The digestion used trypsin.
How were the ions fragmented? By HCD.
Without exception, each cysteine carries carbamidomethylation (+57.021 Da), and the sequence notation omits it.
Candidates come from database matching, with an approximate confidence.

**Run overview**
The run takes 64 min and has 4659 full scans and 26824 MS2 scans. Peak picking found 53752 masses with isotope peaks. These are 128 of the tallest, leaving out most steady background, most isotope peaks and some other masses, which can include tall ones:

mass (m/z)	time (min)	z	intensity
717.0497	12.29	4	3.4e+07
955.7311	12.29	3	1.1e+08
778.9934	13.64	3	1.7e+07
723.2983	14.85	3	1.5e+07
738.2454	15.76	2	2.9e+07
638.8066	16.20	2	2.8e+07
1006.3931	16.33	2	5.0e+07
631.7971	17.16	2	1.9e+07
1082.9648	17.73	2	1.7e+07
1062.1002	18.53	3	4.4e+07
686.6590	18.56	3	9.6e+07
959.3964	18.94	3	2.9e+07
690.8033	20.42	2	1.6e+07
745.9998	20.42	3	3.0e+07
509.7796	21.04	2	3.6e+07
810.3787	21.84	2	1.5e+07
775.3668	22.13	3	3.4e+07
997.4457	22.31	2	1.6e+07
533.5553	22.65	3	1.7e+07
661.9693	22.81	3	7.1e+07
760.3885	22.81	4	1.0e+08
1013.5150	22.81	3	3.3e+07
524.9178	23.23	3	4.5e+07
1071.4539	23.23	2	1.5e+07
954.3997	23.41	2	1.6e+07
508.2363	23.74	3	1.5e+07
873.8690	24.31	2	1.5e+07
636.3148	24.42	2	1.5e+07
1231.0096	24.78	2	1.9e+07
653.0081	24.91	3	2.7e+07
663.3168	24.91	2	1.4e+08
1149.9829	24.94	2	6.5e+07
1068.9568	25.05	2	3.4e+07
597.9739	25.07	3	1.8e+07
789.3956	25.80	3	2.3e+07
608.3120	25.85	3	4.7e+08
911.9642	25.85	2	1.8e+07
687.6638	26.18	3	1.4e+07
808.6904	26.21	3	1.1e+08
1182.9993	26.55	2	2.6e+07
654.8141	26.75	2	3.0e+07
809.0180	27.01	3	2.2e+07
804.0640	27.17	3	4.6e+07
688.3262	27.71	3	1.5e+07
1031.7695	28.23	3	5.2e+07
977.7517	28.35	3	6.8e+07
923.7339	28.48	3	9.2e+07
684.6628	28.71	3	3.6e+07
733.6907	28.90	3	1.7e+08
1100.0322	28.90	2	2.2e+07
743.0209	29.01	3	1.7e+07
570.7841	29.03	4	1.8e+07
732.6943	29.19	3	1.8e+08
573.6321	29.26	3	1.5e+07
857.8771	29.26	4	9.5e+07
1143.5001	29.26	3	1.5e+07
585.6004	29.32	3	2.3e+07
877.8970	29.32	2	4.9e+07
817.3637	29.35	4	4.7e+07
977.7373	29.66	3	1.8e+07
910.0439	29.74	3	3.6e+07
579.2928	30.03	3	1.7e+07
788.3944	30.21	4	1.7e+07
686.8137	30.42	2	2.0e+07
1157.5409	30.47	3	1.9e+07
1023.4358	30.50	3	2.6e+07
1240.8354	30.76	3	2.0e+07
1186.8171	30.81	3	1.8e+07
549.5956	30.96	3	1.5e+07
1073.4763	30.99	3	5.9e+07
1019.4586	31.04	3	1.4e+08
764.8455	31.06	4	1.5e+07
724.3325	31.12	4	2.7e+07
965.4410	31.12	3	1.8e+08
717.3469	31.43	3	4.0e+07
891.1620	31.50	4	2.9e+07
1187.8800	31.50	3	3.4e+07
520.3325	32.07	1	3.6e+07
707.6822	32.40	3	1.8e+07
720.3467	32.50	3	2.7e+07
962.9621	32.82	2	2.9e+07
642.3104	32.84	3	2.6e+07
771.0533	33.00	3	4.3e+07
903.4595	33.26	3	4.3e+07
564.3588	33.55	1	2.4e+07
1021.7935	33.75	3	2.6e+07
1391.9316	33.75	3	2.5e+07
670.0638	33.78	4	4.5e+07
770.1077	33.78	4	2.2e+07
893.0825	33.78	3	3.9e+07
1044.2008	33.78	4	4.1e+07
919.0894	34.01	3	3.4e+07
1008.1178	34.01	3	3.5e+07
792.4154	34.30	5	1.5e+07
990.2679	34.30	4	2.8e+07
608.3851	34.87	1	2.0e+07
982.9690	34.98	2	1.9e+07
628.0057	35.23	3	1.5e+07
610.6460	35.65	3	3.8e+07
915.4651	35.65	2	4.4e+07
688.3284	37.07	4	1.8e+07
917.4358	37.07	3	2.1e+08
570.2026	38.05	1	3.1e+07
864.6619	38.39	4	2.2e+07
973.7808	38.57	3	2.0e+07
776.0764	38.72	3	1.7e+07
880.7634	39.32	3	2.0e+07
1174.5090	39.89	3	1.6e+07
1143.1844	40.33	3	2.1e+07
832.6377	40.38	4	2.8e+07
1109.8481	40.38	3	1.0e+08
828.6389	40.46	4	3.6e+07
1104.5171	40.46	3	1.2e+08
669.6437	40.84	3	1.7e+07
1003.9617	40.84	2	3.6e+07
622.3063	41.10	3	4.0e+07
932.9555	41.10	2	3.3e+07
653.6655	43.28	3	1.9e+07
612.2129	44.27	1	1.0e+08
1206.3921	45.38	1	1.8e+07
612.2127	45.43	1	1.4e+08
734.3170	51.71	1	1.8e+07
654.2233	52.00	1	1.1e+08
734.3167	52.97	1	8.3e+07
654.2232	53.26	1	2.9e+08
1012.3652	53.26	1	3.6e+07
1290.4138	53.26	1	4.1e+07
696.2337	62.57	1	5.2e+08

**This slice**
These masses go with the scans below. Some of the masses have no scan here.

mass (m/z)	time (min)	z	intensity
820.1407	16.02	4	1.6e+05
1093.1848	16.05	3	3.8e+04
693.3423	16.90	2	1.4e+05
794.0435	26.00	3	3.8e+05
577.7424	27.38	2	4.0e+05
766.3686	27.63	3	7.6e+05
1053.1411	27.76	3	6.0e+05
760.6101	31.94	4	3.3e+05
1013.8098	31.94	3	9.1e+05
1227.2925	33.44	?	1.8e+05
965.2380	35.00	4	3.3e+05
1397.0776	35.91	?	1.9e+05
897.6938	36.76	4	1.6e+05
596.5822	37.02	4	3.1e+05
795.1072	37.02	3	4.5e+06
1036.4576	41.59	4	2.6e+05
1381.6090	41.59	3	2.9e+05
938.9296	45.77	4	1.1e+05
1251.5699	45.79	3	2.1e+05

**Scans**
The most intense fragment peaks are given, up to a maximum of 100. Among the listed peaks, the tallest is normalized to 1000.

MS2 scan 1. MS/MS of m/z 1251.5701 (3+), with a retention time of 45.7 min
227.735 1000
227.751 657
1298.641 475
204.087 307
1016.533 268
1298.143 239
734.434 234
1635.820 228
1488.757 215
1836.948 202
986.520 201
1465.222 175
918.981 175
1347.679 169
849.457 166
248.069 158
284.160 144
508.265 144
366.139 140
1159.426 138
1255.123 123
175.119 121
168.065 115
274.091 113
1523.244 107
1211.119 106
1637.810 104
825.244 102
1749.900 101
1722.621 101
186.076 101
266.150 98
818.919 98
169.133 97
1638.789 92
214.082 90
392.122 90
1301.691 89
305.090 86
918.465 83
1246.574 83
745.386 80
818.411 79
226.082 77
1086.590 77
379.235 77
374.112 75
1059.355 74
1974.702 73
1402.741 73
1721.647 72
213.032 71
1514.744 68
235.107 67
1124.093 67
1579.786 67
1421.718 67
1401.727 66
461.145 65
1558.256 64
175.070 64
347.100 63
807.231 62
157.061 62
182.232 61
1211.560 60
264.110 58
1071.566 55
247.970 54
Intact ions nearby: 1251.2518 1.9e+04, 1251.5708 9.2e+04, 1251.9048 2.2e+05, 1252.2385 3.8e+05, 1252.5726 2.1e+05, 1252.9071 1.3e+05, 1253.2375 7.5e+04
Assignments:
y23^2 iso1	1298.641
y17^2	1016.533
y23^2	1298.143
y5	734.434
y13	1635.820
y12	1488.757
y7	986.520
y24^2	1347.679
y6	849.457
b2	248.069
internal PVS	284.160
y3	508.265
y1	175.119
y21^2	1211.119
b8	825.244
internal PVS-H2O	266.150
y13^2 iso1	818.919
b4	392.122
b3	305.090
y15^2	918.465
y13^2	818.411
b4-H2O	374.112
b10	1059.355
y11 iso1	1402.741
b17	1721.647
y11	1401.727
b5-H2O	461.145
internal CAD	347.100
b8-H2O	807.231
y18-H2O^2	1071.566
ID: SCGSSCADSFVSSSSSQPVSIFSTSQVHDLIFWR (confidence 0.99)

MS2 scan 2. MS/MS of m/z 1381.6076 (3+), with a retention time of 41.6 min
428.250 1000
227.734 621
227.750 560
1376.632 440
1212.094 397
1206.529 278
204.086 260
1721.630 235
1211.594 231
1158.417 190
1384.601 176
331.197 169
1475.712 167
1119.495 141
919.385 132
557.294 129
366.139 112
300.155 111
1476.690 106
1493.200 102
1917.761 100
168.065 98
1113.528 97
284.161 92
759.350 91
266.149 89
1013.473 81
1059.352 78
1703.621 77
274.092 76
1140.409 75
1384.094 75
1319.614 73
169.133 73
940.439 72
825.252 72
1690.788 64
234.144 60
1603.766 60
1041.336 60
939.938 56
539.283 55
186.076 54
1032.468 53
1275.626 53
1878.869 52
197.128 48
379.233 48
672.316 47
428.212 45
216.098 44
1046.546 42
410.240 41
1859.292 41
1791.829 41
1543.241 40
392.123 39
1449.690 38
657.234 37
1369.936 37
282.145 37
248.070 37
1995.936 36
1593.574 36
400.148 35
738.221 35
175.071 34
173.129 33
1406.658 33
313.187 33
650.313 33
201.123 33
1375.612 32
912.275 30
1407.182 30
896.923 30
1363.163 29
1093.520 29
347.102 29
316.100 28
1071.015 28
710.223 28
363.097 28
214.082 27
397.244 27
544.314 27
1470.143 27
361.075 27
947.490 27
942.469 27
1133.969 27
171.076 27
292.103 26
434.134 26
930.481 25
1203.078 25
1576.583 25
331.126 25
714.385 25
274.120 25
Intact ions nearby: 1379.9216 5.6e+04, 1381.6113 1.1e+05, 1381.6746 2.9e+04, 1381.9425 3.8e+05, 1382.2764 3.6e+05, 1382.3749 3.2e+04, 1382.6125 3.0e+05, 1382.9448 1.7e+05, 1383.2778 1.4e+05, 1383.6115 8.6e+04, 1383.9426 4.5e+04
Assignments:
y4	428.250
y13	1376.632
y23^2 iso1	1212.094
y11	1206.529
b17	1721.630
y23^2	1211.594
b11	1158.417
y3	331.197
y14	1475.712
y10	1119.495
y8	919.385
y5	557.294
y29^2	1493.200
b19	1917.761
y21^2	1113.528
internal PVS	284.161
y7	759.350
internal PVS-H2O	266.149
y19^2	1013.473
b10	1059.352
b17-H2O	1703.621
b11-H2O	1140.409
y12	1319.614
internal PV-CO	169.133
y18^2 iso1	940.439
b8	825.252
y16	1690.788
y2	234.144
y15	1603.766
b10-H2O	1041.336
y18^2	939.938
y5-H2O	539.283
y9	1032.468
y24^2	1275.626
y18	1878.869
internal PV	197.128
y6	672.316
internal SQ	216.098
y4-H2O	410.240
y17	1791.829
b4	392.123
y28^2	1449.690
internal PPS	282.145
b2	248.070
b16	1593.574
internal SS	175.071
internal SI-CO	173.129
y3-H2O	313.187
internal SI	201.123
precursor-H2O^3	1375.612
b9	912.275
internal CAD	347.102
b7	710.223
internal CSD	363.097
internal PVSI	397.244
internal PVSIF	544.314
internal SCAD	434.134
y23-NH3^2	1203.078
internal LC	274.120
ID: SCGSSCADSFVSSSSSQPVSIFSTSQVGLSSLCSDEPPSK (confidence 0.99)

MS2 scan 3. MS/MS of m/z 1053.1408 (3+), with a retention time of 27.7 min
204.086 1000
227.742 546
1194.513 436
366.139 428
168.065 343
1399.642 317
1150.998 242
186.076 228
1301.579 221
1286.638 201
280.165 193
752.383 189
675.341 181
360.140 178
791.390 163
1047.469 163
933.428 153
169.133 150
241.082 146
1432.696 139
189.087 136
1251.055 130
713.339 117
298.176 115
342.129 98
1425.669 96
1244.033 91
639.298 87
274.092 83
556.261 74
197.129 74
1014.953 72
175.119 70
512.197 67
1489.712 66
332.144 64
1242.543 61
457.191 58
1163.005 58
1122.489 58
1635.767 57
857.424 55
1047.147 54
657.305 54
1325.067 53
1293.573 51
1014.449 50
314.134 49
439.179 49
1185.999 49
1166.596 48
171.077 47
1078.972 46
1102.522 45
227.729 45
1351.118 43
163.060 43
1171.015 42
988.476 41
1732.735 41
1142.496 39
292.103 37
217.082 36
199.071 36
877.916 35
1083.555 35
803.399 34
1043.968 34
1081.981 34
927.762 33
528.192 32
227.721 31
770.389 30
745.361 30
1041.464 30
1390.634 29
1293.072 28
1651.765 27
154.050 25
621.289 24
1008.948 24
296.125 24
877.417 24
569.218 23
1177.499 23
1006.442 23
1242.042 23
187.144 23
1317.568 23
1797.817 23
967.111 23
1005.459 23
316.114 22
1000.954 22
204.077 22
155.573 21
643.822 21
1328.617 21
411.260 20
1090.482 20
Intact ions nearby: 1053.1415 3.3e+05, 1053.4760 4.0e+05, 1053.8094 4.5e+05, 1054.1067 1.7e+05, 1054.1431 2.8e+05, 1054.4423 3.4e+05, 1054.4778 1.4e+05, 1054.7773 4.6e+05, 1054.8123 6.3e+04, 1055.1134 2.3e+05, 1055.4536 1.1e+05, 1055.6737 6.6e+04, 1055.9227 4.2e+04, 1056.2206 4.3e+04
Assignments:
y22^2	1194.513
y26^2	1399.642
y21^2	1150.998
y24^2	1301.579
internal TPV-H2O	280.165
b7-H2O	752.383
y6	675.341
b3	360.140
y14^2	791.390
precursor-NH3^3	1047.469
y26^3	933.428
internal PV-CO	169.133
b2-H2O	241.082
internal DT-CO	189.087
y23^2	1251.055
y13^2	713.339
internal TPV	298.176
b3-H2O	342.129
y13	1425.669
b6-H2O	639.298
b5	556.261
internal PV	197.129
y18^2 iso1	1014.953
y1	175.119
a3	332.144
y23-NH3^2	1242.543
b4	457.191
y20^2	1122.489
b8	857.424
b6	657.305
b25-H2O^2	1325.067
y24-NH3^2 iso1	1293.573
y18^2	1014.449
internal DTP	314.134
b4-H2O	439.179
y22-NH3^2	1185.999
y19^2	1078.972
y10	1102.522
y25^2	1351.118
y9	988.476
b16	1732.735
internal DT	217.082
internal DT-H2O	199.071
y16^2 iso1	877.916
y7	803.399
b7	770.389
y26-H2O^2	1390.634
y24-NH3^2	1293.072
internal DTP-H2O	296.125
y16^2	877.417
b23^2	1242.042
y27^3	967.111
y28^3	1005.459
y12	1328.617
internal PVTL	411.260
ID: [Acetyl]-TDTPVTLSGSECNGDRPPENGQQPSSQTR (confidence 0.99)

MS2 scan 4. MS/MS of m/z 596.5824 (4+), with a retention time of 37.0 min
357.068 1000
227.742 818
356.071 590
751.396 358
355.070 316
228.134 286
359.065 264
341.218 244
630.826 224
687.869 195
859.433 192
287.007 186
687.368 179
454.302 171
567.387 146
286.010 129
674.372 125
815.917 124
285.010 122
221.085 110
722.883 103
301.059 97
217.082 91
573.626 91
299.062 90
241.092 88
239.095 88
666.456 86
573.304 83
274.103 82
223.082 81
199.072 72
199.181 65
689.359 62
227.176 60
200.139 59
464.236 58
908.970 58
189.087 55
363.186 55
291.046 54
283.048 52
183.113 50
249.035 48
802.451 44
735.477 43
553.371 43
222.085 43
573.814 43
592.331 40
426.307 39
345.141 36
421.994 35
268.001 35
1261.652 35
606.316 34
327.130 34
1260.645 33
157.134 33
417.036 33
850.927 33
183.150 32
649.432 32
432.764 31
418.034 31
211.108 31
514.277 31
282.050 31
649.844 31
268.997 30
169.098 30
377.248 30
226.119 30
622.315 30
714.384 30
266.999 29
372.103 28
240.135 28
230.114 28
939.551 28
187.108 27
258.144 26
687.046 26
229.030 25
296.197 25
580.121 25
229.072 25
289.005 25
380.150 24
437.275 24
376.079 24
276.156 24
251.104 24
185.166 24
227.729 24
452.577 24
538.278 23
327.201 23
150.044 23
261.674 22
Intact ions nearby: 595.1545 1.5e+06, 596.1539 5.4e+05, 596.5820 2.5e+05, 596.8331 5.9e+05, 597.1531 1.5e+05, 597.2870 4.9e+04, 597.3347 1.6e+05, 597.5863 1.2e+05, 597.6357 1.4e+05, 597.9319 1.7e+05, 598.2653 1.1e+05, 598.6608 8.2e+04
Assignments:
y14^2	751.396
b2	228.134
b3	341.218
y11^2	630.826
y12^2 iso1	687.869
y16^2	859.433
y12^2	687.368
b4	454.302
b5	567.387
y6	674.372
y15^2	815.917
y13^2	722.883
b6	666.456
internal SEG	274.103
a2	200.139
y4	464.236
y17^2	908.970
y3	363.186
b7-H2O	735.477
precursor-NH3^4	592.331
a4	426.307
internal DTQ	345.141
y11 iso1	1261.652
y17^3	606.316
internal DTQ-H2O	327.130
y11	1260.645
y16-NH3^2	850.927
b6-NH3	649.432
b2-NH3	211.108
y9-NH3^2	514.277
y11-NH3^2	622.315
b9	939.551
y2-H2O	258.144
b4-NH3	437.275
y2	276.156
ID: LNIIIVSEGAIDTQNKPITSEK (confidence 0.99)

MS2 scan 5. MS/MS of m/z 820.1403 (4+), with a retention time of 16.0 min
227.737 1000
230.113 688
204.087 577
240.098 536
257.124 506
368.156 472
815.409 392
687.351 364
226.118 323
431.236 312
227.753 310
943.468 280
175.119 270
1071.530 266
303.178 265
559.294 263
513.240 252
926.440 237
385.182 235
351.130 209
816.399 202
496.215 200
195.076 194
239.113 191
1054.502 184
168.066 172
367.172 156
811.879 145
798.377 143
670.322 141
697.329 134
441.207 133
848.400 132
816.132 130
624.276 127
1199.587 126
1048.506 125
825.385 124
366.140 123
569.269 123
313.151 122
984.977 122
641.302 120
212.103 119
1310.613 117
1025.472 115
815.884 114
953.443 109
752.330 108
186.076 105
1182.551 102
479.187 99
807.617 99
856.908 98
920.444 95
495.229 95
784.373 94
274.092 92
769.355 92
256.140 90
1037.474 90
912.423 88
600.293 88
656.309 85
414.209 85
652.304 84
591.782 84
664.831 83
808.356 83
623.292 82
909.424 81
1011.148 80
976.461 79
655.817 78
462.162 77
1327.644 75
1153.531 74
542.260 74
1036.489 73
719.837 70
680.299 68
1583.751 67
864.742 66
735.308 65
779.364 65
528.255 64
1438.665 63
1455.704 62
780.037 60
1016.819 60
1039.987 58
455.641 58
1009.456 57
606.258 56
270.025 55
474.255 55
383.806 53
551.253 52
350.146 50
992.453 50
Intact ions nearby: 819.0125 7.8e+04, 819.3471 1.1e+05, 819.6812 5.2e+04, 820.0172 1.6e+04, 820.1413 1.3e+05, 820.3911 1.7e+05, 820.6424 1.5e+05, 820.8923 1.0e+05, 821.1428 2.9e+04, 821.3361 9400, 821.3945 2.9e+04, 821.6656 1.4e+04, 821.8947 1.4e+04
Assignments:
b2	230.113
y6	815.409
y5	687.351
y3	431.236
y7	943.468
y1	175.119
y8	1071.530
y2	303.178
y4	559.294
internal QQQQ	513.240
b8	926.440
internal QQQ	385.182
b9	1054.502
b7	798.377
b6	670.322
internal PQSQQQ	697.329
internal QPQS	441.207
precursor-NH3^4 iso1	816.132
y9	1199.587
y16^2	1048.506
internal PQSQQ	569.269
internal PQS	313.151
b2-H2O	212.103
b11	1310.613
precursor-NH3^4	815.884
b10	1182.551
y14^2	920.444
b9-NH3	1037.474
y9^2	600.293
y3-NH3	414.209
b6-H2O	652.304
y9-NH3^2	591.782
y10-NH3^2	655.817
y10	1327.644
b5	542.260
b9-H2O	1036.489
y11-NH3^2	719.837
y12	1583.751
b12	1438.665
y11	1455.704
y16-NH3^2	1039.987
ID: TQPQSQQQQQQQQQQQQQQQQQQQQR (confidence 0.99)

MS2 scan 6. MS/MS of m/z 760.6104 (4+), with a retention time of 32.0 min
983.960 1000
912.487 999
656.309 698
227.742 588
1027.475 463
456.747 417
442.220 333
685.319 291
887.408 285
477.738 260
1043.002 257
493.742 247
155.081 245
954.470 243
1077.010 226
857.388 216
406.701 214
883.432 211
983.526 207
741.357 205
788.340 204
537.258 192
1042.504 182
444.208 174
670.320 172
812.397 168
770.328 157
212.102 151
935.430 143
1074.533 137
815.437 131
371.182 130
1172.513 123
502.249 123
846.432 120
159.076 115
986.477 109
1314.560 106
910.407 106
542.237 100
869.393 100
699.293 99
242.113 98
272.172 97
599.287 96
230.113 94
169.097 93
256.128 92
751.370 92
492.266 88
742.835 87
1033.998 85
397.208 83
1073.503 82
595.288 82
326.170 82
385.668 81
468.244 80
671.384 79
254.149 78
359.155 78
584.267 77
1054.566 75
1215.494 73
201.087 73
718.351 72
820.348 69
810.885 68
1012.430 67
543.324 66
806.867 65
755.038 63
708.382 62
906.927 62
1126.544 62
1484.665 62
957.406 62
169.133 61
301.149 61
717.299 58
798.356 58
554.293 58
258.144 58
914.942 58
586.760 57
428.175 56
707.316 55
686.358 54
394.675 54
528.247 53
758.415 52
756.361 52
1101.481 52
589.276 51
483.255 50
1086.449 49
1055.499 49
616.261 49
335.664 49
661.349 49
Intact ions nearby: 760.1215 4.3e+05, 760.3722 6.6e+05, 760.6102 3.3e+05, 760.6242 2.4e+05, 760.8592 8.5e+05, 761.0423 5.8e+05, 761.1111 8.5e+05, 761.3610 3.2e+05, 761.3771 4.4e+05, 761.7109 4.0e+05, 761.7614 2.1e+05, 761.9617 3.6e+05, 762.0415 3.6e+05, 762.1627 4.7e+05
Assignments:
y18^2	983.960
y18^3	656.309
y19^2	1027.475
y19^3	685.319
b10	887.408
internal PG	155.081
y20^2	1077.010
y15^2	857.388
b9	788.340
b9-H2O	770.328
b3-H2O	212.102
y17^2	935.430
y4	502.249
b2	159.076
b11	986.477
y11	1314.560
b10-H2O	869.393
b8-H2O	699.293
internal SPG	242.113
b3	230.113
internal ASP	256.128
y21^3	751.370
y13^2	742.835
b12	1073.503
internal PGV	254.149
b4	359.155
y10	1215.494
internal AE	201.087
y7	820.348
y14^2	806.867
y16^2	906.927
y21^2	1126.544
y13	1484.665
y8	957.406
internal TQA	301.149
b8	717.299
y14-NH3^2	798.356
internal PGVTQA	554.293
y2-H2O	258.144
y12^2	707.316
y5	589.276
internal PGVTQ	483.255
y9	1086.449
b12-H2O	1055.499
b7	616.261
ID: ASAEGEATAVVSPGVTQAVVEEHCASPEEK (confidence 0.99)
Likely co-fragmented peptide: EPAPCVQQPTVEVNALQTGDK, 3+, precursor 761.04. Ions: y6 661.349, y8 846.432, b8 910.407, y10 1074.533

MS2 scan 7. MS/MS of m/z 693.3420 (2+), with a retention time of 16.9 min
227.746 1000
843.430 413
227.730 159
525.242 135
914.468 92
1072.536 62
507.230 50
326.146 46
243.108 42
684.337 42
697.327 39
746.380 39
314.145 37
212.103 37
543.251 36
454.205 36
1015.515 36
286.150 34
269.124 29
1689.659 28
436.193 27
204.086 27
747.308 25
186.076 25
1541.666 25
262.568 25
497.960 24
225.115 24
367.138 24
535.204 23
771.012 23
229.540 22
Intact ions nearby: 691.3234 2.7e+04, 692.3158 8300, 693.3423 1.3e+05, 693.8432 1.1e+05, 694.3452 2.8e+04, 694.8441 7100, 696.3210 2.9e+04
Assignments:
y11	843.430
b8-H2O	525.242
y12	914.468
y14	1072.536
internal PGGGG	326.146
b4	243.108
precursor-H2O^2	684.337
b10	697.327
y10	746.380
b5	314.145
internal PGG	212.103
b8	543.251
b7-H2O	454.205
y13	1015.515
a5	286.150
internal PGGG	269.124
ID: GAGGAGTAPGGGGSGGVAK (confidence 0.90)

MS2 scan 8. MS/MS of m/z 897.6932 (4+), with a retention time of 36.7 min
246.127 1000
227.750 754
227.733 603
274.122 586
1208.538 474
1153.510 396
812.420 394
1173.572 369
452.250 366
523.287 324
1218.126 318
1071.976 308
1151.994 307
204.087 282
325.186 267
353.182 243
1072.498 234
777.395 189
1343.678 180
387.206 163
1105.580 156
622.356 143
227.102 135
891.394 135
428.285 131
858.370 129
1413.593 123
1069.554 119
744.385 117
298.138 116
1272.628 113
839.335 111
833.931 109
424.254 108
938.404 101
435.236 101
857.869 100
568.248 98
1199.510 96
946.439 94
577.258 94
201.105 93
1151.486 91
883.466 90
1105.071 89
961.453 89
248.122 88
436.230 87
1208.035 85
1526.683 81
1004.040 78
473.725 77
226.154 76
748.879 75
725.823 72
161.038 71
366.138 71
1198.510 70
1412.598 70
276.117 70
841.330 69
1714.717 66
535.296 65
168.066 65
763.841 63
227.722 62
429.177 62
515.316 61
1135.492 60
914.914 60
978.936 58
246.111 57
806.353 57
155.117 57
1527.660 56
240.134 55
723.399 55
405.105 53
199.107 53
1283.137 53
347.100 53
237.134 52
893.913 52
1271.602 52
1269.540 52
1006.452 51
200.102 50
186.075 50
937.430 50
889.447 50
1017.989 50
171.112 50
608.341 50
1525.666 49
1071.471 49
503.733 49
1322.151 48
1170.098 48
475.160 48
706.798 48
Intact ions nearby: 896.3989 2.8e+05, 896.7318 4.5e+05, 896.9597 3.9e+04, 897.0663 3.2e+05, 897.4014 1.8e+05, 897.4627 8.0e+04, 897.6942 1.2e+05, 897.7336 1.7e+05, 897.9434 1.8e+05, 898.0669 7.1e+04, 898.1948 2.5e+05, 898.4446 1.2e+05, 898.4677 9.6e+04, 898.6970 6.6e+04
Assignments:
b11	1153.510
y23^3	812.420
y23^2	1218.126
y15^2	777.395
y21^2 iso1	1105.580
y20^2	1069.554
internal PEA	298.138
y16^2	833.931
b11-H2O^2	568.248
y9	946.439
b11^2	577.258
y17^2	883.466
y21^2	1105.071
b18^2	961.453
b4	436.230
y19^2	1004.040
y9^2	473.725
y14^2	748.879
b14^2	725.823
b5	535.296
internal PEAM	429.177
b11-H2O	1135.492
y12	1271.602
b10-H2O	1006.452
b2	200.102
b9	937.430
b19^2	1017.989
b10-H2O^2	503.733
ID: AQVHVSEEGSEPEAMLQVLGPKPDLPQGTEDTAK (confidence 0.90)
Likely co-fragmented peptide: CILCGEQLGMLGSACVVCEDCKK, 3+, precursor 896.40. Ions: b2 274.122, b3 387.206, y3 435.236, y6 839.335, y7 938.404, y12 1412.598, y13 1525.666

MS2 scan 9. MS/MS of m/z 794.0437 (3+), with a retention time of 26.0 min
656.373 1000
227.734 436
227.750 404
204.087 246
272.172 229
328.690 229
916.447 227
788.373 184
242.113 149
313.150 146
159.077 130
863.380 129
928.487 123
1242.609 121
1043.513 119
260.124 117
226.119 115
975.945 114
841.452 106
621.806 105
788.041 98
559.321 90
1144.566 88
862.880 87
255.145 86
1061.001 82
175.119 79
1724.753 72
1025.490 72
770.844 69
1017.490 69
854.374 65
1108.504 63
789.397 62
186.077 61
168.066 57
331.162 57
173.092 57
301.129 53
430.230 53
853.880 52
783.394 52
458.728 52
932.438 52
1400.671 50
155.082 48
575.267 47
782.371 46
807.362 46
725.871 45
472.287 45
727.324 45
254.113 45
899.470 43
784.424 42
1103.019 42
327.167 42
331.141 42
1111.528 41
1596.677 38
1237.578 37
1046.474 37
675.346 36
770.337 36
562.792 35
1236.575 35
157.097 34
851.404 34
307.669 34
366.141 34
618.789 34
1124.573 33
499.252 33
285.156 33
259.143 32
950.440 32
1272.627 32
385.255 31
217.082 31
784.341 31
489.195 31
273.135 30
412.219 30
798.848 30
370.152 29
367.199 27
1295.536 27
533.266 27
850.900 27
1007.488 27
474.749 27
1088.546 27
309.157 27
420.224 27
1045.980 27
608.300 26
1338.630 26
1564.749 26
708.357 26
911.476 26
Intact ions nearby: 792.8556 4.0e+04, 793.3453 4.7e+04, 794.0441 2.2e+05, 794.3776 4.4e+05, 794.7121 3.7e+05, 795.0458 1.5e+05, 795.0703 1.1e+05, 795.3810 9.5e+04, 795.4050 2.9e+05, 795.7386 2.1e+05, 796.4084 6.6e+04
Assignments:
y6	656.373
y2	272.172
y6^2	328.690
precursor-NH3^3	788.373
b3-H2O	242.113
b4-H2O	313.150
b2	159.077
b16^2 iso1	863.380
y9	928.487
y10	1043.513
b3	260.124
internal QP	226.119
y17^2	975.945
y8	841.452
precursor-H2O^3	788.041
y5	559.321
y11	1144.566
b16^2	862.880
y2-NH3	255.145
y19^2	1061.001
y1	175.119
b16	1724.753
y18^2	1025.490
b16-NH3^2	854.374
b10	1108.504
b4	331.162
internal AT	173.092
internal YH	301.129
b5	430.230
b16-H2O^2	853.880
y16^2	932.438
y13	1400.671
internal AT-H2O	155.082
y14^2	782.371
y4	472.287
y7	784.424
y20-NH3^2	1103.019
y20^2	1111.528
b15	1596.677
b11 iso1	1237.578
b20-NH3^2	1046.474
b14^2	770.337
b11	1236.575
y15^2 iso1	851.404
b11^2	618.789
b6-H2O	499.252
y12	1272.627
y3	385.255
internal TD	217.082
internal YH-CO	273.135
b5-H2O	412.219
b15^2	798.848
y15^2	850.900
b20-H2O^2	1045.980
ID: SATAVSYHYQQTDSGQPSSIPR (confidence 0.99)

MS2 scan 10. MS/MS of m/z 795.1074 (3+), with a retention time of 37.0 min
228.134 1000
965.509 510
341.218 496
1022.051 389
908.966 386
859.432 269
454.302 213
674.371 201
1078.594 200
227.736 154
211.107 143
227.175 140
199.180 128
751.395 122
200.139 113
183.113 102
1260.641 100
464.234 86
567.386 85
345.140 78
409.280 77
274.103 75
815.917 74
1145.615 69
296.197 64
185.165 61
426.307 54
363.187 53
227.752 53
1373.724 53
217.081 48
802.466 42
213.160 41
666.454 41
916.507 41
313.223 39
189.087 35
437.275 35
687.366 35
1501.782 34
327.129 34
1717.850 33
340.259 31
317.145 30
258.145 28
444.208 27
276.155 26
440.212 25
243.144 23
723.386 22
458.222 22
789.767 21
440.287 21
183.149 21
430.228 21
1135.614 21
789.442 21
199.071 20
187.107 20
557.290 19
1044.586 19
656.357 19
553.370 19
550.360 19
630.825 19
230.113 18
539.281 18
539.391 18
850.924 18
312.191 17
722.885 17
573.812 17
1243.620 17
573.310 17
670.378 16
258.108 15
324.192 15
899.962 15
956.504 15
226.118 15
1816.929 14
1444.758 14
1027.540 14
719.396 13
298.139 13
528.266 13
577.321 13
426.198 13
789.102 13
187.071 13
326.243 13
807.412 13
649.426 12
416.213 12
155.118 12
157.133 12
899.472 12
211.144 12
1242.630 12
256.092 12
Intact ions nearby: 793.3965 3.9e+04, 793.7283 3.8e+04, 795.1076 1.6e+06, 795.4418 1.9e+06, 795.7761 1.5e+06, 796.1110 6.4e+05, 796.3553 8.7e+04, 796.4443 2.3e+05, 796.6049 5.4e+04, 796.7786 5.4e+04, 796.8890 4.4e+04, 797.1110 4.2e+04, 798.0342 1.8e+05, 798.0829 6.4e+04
The same neutral mass as scan 4, at another charge and at about the same time. Recurring here: that scan's y11, y11^2, y12^2, y13^2, y14^2, y15^2, y16^2 and y17^2.
Assignments:
b2	228.134
y18^2	965.509
b3	341.218
y19^2	1022.051
y17^2	908.966
y16^2	859.432
b4	454.302
y6	674.371
y20^2	1078.594
b2-NH3	211.107
internal II	227.175
internal II-CO	199.180
y14^2	751.395
a2	200.139
y11	1260.641
y4	464.234
b5	567.386
internal DTQ	345.140
internal SEG	274.103
y15^2	815.917
y10	1145.615
internal IV-CO	185.165
a4	426.307
y3	363.187
y12	1373.724
internal SE	217.081
y7	802.466
internal IV	213.160
b6	666.454
y8	916.507
a3	313.223
internal TS	189.087
b4-NH3	437.275
y12^2	687.366
y14	1501.782
internal DTQ-H2O	327.129
y16	1717.850
internal III	340.259
y2-H2O	258.145
y2	276.155
internal NK	243.144
y13^2 iso1	723.386
internal IDTQ	458.222
internal KPIT	440.287
internal PI-CO	183.149
y21^2	1135.614
precursor-H2O^3 iso1	789.442
internal SE-H2O	199.071
internal VS	187.107
y6-H2O	656.357
b5-NH3	550.360
y11^2	630.825
internal TQ	230.113
a5	539.391
y16-NH3^2	850.924
internal PIT	312.191
y13^2	722.885
y10^2 iso1	573.812
y11-NH3	1243.620
y10^2	573.310
internal EGA	258.108
b3-NH3	324.192
y17-H2O^2	899.962
y18-H2O^2	956.504
y17	1816.929
y13	1444.758
y9-NH3	1027.540
y20^3	719.396
internal PITSE	528.266
y5	577.321
precursor-H2O^3	789.102
internal EG	187.071
internal IIV	326.243
b6-NH3	649.426
internal PI	211.144
y11-H2O	1242.630
internal SEG-H2O	256.092
ID: LNIIIVSEGAIDTQNKPITSEK (confidence 0.99)

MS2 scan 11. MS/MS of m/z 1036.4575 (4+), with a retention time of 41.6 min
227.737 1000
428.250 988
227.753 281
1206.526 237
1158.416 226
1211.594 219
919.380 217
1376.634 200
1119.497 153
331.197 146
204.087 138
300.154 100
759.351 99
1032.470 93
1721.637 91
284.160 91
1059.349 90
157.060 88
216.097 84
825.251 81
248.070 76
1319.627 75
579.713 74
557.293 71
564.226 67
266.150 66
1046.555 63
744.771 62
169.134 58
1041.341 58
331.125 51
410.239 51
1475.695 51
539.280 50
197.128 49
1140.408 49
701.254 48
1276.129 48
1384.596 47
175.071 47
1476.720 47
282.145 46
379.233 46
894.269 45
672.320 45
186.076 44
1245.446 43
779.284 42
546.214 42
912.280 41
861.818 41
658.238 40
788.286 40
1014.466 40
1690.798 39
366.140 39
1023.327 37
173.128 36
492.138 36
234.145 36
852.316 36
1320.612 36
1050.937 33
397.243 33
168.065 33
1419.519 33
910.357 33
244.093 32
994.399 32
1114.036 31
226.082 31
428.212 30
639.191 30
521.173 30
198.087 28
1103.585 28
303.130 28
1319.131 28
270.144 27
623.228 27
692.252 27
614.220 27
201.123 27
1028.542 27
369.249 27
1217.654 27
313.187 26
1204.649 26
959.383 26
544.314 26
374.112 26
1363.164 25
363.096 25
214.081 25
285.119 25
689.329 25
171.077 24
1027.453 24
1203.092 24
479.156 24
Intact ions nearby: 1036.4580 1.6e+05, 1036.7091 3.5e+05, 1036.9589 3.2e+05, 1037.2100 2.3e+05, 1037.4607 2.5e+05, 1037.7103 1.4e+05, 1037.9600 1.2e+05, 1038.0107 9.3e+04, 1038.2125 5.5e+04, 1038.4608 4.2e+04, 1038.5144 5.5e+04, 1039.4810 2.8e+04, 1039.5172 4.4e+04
The same neutral mass as scan 2, at another charge and at about the same time. The peaks in common include scan 2's y9, y10, y11, y12, y13, y14, y16 and y23^2.
Assignments:
y4	428.250
y11	1206.526
b11	1158.416
y23^2	1211.594
y8	919.380
y13	1376.634
y10	1119.497
y3	331.197
y7	759.351
y9	1032.470
b17	1721.637
internal PVS	284.160
b10	1059.349
internal SS-H2O	157.060
internal SQ	216.097
b8	825.251
b2	248.070
y12	1319.627
y5	557.293
internal PVS-H2O	266.150
internal PV-CO	169.134
b10-H2O	1041.341
y4-H2O	410.239
y14	1475.695
y5-H2O	539.280
internal PV	197.128
b11-H2O	1140.408
internal SS	175.071
internal PPS	282.145
b9-H2O	894.269
y6	672.320
b12	1245.446
b9	912.280
y9-H2O	1014.466
y16	1690.798
internal SI-CO	173.128
internal CSDE	492.138
y2	234.145
internal PVSI	397.243
b14	1419.519
b6	639.191
internal SQ-H2O	198.087
internal SSQ	303.130
y25^2	1319.131
y5-H2O^2	270.144
internal SI	201.123
y3-H2O	313.187
internal PVSIF	544.314
b4-H2O	374.112
internal CSD	363.096
internal SSQ-H2O	285.119
y23-NH3^2	1203.092
b5	479.156
ID: SCGSSCADSFVSSSSSQPVSIFSTSQVGLSSLCSDEPPSK (confidence 0.99)

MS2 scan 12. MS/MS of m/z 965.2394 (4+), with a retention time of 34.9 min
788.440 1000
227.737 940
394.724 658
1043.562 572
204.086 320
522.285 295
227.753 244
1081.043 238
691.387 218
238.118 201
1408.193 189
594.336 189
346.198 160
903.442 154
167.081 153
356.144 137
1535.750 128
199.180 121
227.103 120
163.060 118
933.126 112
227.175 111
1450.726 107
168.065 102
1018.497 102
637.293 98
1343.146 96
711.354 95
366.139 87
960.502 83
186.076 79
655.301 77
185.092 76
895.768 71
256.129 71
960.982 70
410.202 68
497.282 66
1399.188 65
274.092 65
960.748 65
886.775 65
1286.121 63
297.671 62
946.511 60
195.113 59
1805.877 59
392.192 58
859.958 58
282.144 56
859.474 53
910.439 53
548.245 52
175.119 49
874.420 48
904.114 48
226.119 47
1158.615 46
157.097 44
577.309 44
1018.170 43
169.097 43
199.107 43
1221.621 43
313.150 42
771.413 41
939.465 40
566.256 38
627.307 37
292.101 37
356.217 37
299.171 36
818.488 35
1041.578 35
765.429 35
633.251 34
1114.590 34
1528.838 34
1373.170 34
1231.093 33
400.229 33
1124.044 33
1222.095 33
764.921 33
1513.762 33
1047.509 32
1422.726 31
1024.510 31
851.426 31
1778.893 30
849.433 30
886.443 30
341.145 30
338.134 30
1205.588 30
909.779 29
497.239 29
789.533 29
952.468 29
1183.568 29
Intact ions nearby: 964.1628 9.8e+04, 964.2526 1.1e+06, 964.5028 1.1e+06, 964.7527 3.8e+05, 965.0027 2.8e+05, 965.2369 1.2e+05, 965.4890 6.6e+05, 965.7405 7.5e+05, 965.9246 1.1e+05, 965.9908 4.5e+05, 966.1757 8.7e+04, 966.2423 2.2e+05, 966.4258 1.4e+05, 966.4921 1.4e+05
Assignments:
y7	788.440
y7^2	394.724
y10	1043.562
y10^2	522.285
b19^2	1081.043
y6	691.387
internal SAP-H2O	238.118
b26^2	1408.193
y5	594.336
y6^2	346.198
internal PS-H2O	167.081
internal EPE	356.144
b29^2	1535.750
a2	199.180
internal EP	227.103
b2	227.175
b6	711.354
b9-H2O	960.502
internal PS	185.092
internal SAP	256.129
precursor-NH3^4	960.982
internal PPSQ	410.202
y4	497.282
b26-H2O^2	1399.188
y5^2	297.671
y9	946.511
internal PP	195.113
internal PPS	282.144
y8	859.474
y1	175.119
internal PQ	226.119
internal PS-CO	157.097
y5-NH3	577.309
internal AP	169.097
internal EP-CO	199.107
b22^2	1221.621
internal PSQ	313.150
y7-NH3	771.413
b3	356.217
b14^2 iso1	765.429
internal PQDYE	633.251
y11	1114.590
b14	1528.838
y3	400.229
y23^2	1222.095
b14^2	764.921
y17^2	849.433
internal PQD	341.145
internal EPE-H2O	338.134
ID: LLEPEEPGLSRPPLPQDYEPPSQSSAPSAPPPPPQR (confidence 0.90)

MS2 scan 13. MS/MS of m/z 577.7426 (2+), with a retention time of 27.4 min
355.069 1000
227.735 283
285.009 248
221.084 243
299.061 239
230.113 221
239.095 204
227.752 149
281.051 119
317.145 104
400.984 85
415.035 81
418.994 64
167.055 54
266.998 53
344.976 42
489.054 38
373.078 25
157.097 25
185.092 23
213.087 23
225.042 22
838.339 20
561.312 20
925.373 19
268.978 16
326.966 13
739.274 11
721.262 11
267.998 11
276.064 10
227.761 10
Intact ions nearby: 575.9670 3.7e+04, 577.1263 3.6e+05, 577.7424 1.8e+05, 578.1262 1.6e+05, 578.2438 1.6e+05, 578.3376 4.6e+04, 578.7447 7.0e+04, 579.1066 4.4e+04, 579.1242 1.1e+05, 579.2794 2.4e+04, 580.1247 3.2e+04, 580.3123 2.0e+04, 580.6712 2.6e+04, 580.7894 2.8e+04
Assignments:
y2	230.113
y3	317.145
y2-NH3	213.087
b8	838.339
b9	925.373
b7	739.274
b7-H2O	721.262
ID: STGCDFAVSPN (confidence 0.80)

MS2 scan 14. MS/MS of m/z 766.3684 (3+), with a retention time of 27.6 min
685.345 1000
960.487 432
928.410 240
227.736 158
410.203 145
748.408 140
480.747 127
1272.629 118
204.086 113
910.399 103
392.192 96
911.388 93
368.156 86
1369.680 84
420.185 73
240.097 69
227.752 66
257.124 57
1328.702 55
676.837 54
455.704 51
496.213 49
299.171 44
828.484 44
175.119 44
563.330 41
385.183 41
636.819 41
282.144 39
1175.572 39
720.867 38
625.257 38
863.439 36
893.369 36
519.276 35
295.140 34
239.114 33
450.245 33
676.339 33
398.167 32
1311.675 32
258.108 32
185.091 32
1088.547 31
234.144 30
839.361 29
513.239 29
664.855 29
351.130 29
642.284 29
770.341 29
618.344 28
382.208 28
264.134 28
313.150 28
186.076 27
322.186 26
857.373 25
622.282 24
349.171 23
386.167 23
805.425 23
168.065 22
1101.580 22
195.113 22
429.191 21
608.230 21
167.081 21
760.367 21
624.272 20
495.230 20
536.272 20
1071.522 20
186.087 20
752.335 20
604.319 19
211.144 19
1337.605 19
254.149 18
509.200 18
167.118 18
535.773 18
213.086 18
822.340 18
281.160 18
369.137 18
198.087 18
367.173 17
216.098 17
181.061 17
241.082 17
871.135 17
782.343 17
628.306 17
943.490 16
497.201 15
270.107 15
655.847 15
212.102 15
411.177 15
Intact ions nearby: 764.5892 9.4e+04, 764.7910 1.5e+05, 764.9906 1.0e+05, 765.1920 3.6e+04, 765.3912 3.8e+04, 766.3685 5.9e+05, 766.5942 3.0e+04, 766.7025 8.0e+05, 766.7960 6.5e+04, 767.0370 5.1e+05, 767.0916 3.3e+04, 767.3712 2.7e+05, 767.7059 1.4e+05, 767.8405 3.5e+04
Assignments:
y12^2	685.345
y8	960.487
b8	928.410
internal PPSQ	410.203
y6	748.408
y8^2	480.747
y11	1272.629
b8-H2O	910.399
b8-NH3	911.388
b3-NH3	368.156
y12	1369.680
b2-NH3	240.097
b2	257.124
y12-NH3^2	676.837
b4-NH3	496.213
internal GQL	299.171
y1	175.119
y4	563.330
b3	385.183
y11^2	636.819
internal PPS	282.144
y10	1175.572
y13^2	720.867
b5-NH3	625.257
y7	863.439
internal PSQ-H2O	295.140
b2-H2O	239.114
y3	450.245
y12-H2O^2	676.339
internal QPDG	398.167
internal QE	258.108
internal PS	185.091
y9	1088.547
b7-H2O	839.361
b4	513.239
b5	642.284
b6	770.341
internal PPS-H2O	264.134
internal PSQ	313.150
y2	322.186
b7	857.373
internal PPSQPD	622.282
internal QQE	386.167
internal PP	195.113
internal PS-H2O	167.081
precursor-H2O^3	760.367
b5-H2O	624.272
b4-H2O	495.230
y9-H2O^2 iso1	536.272
y9-NH3	1071.522
internal GQ	186.087
b6-H2O	752.335
b12	1337.605
internal PP-CO	167.118
y9-H2O^2	535.773
internal PD	213.086
internal QS-H2O	198.087
b3-H2O	367.173
internal QS	216.098
y11-NH3^2	628.306
internal PDG	270.107
ID: QQQQEQSAPPSQPDGQLQFR (confidence 0.99)

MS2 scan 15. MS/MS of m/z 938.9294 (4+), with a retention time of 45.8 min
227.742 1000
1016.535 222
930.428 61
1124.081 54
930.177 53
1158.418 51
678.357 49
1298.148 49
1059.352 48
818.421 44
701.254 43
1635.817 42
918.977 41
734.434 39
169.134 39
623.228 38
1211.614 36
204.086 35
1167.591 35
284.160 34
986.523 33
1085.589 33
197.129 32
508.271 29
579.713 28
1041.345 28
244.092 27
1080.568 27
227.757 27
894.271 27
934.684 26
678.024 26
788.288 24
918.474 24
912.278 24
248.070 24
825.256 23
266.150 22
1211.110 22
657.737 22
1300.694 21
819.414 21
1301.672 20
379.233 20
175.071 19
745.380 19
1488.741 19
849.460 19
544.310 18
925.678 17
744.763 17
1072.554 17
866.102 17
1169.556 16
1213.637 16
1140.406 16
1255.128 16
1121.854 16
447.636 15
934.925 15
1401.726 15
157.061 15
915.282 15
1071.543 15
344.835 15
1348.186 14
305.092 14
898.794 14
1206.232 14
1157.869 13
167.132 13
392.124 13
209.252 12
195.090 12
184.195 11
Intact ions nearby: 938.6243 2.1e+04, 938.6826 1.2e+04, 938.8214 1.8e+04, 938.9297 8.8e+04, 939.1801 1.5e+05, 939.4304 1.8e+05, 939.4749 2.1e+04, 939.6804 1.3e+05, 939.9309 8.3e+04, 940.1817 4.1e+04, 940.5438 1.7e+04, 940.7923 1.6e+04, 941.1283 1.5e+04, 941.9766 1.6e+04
The same neutral mass as scan 1, in a different charge state and at about the same time. The peaks in common include scan 1's y11, y12, y13, y13^2, y15^2, y17^2, y21^2 and y23^2.
Assignments:
y17^2	1016.535
y19^2	1124.081
b11	1158.418
y17^3 iso1	678.357
y23^2	1298.148
b10	1059.352
y13^2	818.421
y13	1635.817
y15^2 iso1	918.977
y5	734.434
y21^2 iso1	1211.614
y20^2	1167.591
internal PVS	284.160
y7	986.523
y8	1085.589
y3	508.271
b10-H2O	1041.345
y18^2	1080.568
b9-H2O	894.271
precursor-NH3^4	934.684
y17^3	678.024
y15^2	918.474
b9	912.278
b2	248.070
b8	825.256
internal PVS-H2O	266.150
y21^2	1211.110
y10	1300.694
y12	1488.741
y6	849.460
internal PVSIF	544.310
y9	1213.637
b11-H2O	1140.406
y11	1401.726
y18-H2O^2	1071.543
b3	305.092
y24^3	898.794
b4	392.124
ID: SCGSSCADSFVSSSSSQPVSIFSTSQVHDLIFWR (confidence 0.99)

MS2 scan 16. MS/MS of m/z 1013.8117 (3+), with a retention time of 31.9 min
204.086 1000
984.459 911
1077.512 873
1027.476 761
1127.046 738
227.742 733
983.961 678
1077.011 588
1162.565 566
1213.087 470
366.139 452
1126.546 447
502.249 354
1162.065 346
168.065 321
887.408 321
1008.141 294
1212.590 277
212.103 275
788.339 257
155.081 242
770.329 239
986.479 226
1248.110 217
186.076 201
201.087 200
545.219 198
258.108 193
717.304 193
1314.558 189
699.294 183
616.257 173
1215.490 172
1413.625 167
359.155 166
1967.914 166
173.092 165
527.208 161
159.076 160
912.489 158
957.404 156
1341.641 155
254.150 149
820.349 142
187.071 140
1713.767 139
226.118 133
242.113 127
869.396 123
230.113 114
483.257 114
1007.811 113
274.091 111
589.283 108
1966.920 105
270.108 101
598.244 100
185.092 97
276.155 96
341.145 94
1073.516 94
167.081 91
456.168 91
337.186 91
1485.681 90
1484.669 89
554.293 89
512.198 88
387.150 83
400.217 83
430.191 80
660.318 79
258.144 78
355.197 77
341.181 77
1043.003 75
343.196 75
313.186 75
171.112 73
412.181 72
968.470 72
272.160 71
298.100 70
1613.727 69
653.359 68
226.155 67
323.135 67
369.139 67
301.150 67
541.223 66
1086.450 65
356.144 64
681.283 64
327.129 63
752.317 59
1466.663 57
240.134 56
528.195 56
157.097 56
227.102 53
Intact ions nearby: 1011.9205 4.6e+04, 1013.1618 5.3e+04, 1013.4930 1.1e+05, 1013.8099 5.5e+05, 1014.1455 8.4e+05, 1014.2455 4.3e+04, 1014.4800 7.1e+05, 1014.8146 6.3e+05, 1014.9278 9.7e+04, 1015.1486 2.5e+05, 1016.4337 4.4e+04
Same neutral mass as scan 6, in a different charge state and at about the same time. Recurring here: that scan's y9, y10, y11, y13, y18^2, y19^2, y20^2 and y21^2.
Assignments:
y18^2 iso1	984.459
y20^2 iso1	1077.512
y19^2	1027.476
y21^2 iso1	1127.046
y18^2	983.961
y20^2	1077.011
y22^2 iso1	1162.565
y23^2 iso1	1213.087
y21^2	1126.546
y4	502.249
y22^2	1162.065
b10	887.408
precursor-NH3^3	1008.141
y23^2	1212.590
b3-H2O	212.103
b9	788.339
internal PG	155.081
b9-H2O	770.329
b11	986.479
y24^2	1248.110
internal AE	201.087
b6	545.219
internal AEG	258.108
b8	717.304
y11	1314.558
b8-H2O	699.294
b7	616.257
y10	1215.490
y12	1413.625
b4	359.155
y18 iso1	1967.914
internal AT	173.092
b6-H2O	527.208
b2	159.076
y8	957.404
internal PGV	254.150
y7	820.349
internal EG	187.071
y15	1713.767
internal SPG	242.113
b10-H2O	869.396
b3	230.113
internal PGVTQ	483.257
precursor-H2O^3	1007.811
y5	589.283
y18	1966.920
b7-H2O	598.244
internal SP	185.092
y2	276.155
b4-H2O	341.145
b12	1073.516
internal SP-H2O	167.081
internal HCAS	456.168
y13 iso1	1485.681
y13	1484.669
internal PGVTQA	554.293
internal AEGE	387.150
internal VTQA	400.217
y6	660.318
y2-H2O	258.144
internal PGVT	355.197
internal VSPG	341.181
internal ATAV	343.196
internal AV	171.112
b11-H2O	968.470
internal TAV	272.160
internal TQA	301.150
y9	1086.450
internal PEE	356.144
y13-H2O	1466.663
internal GV	157.097
internal PE	227.102
ID: ASAEGEATAVVSPGVTQAVVEEHCASPEEK (confidence 0.99)

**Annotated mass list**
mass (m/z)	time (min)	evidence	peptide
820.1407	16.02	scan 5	TQPQSQQQQQQQQQQQQQQQQQQQQR
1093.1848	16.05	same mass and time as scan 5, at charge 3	TQPQSQQQQQQQQQQQQQQQQQQQQR
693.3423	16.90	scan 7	GAGGAGTAPGGGGSGGVAK
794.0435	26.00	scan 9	SATAVSYHYQQTDSGQPSSIPR
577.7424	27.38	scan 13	STGCDFAVSPN (uncertain)
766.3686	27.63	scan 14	QQQQEQSAPPSQPDGQLQFR
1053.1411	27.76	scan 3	[Acetyl]-TDTPVTLSGSECNGDRPPENGQQPSSQTR
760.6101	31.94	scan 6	ASAEGEATAVVSPGVTQAVVEEHCASPEEK
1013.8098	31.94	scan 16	ASAEGEATAVVSPGVTQAVVEEHCASPEEK
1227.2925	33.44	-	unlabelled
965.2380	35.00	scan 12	LLEPEEPGLSRPPLPQDYEPPSQSSAPSAPPPPPQR
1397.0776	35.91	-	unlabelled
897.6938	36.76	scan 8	AQVHVSEEGSEPEAMLQVLGPKPDLPQGTEDTAK
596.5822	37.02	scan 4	LNIIIVSEGAIDTQNKPITSEK
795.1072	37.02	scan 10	LNIIIVSEGAIDTQNKPITSEK
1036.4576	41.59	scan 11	SCGSSCADSFVSSSSSQPVSIFSTSQVGLSSLCSDEPPSK
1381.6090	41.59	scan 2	SCGSSCADSFVSSSSSQPVSIFSTSQVGLSSLCSDEPPSK
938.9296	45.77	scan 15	SCGSSCADSFVSSSSSQPVSIFSTSQVHDLIFWR
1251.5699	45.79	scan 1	SCGSSCADSFVSSSSSQPVSIFSTSQVHDLIFWR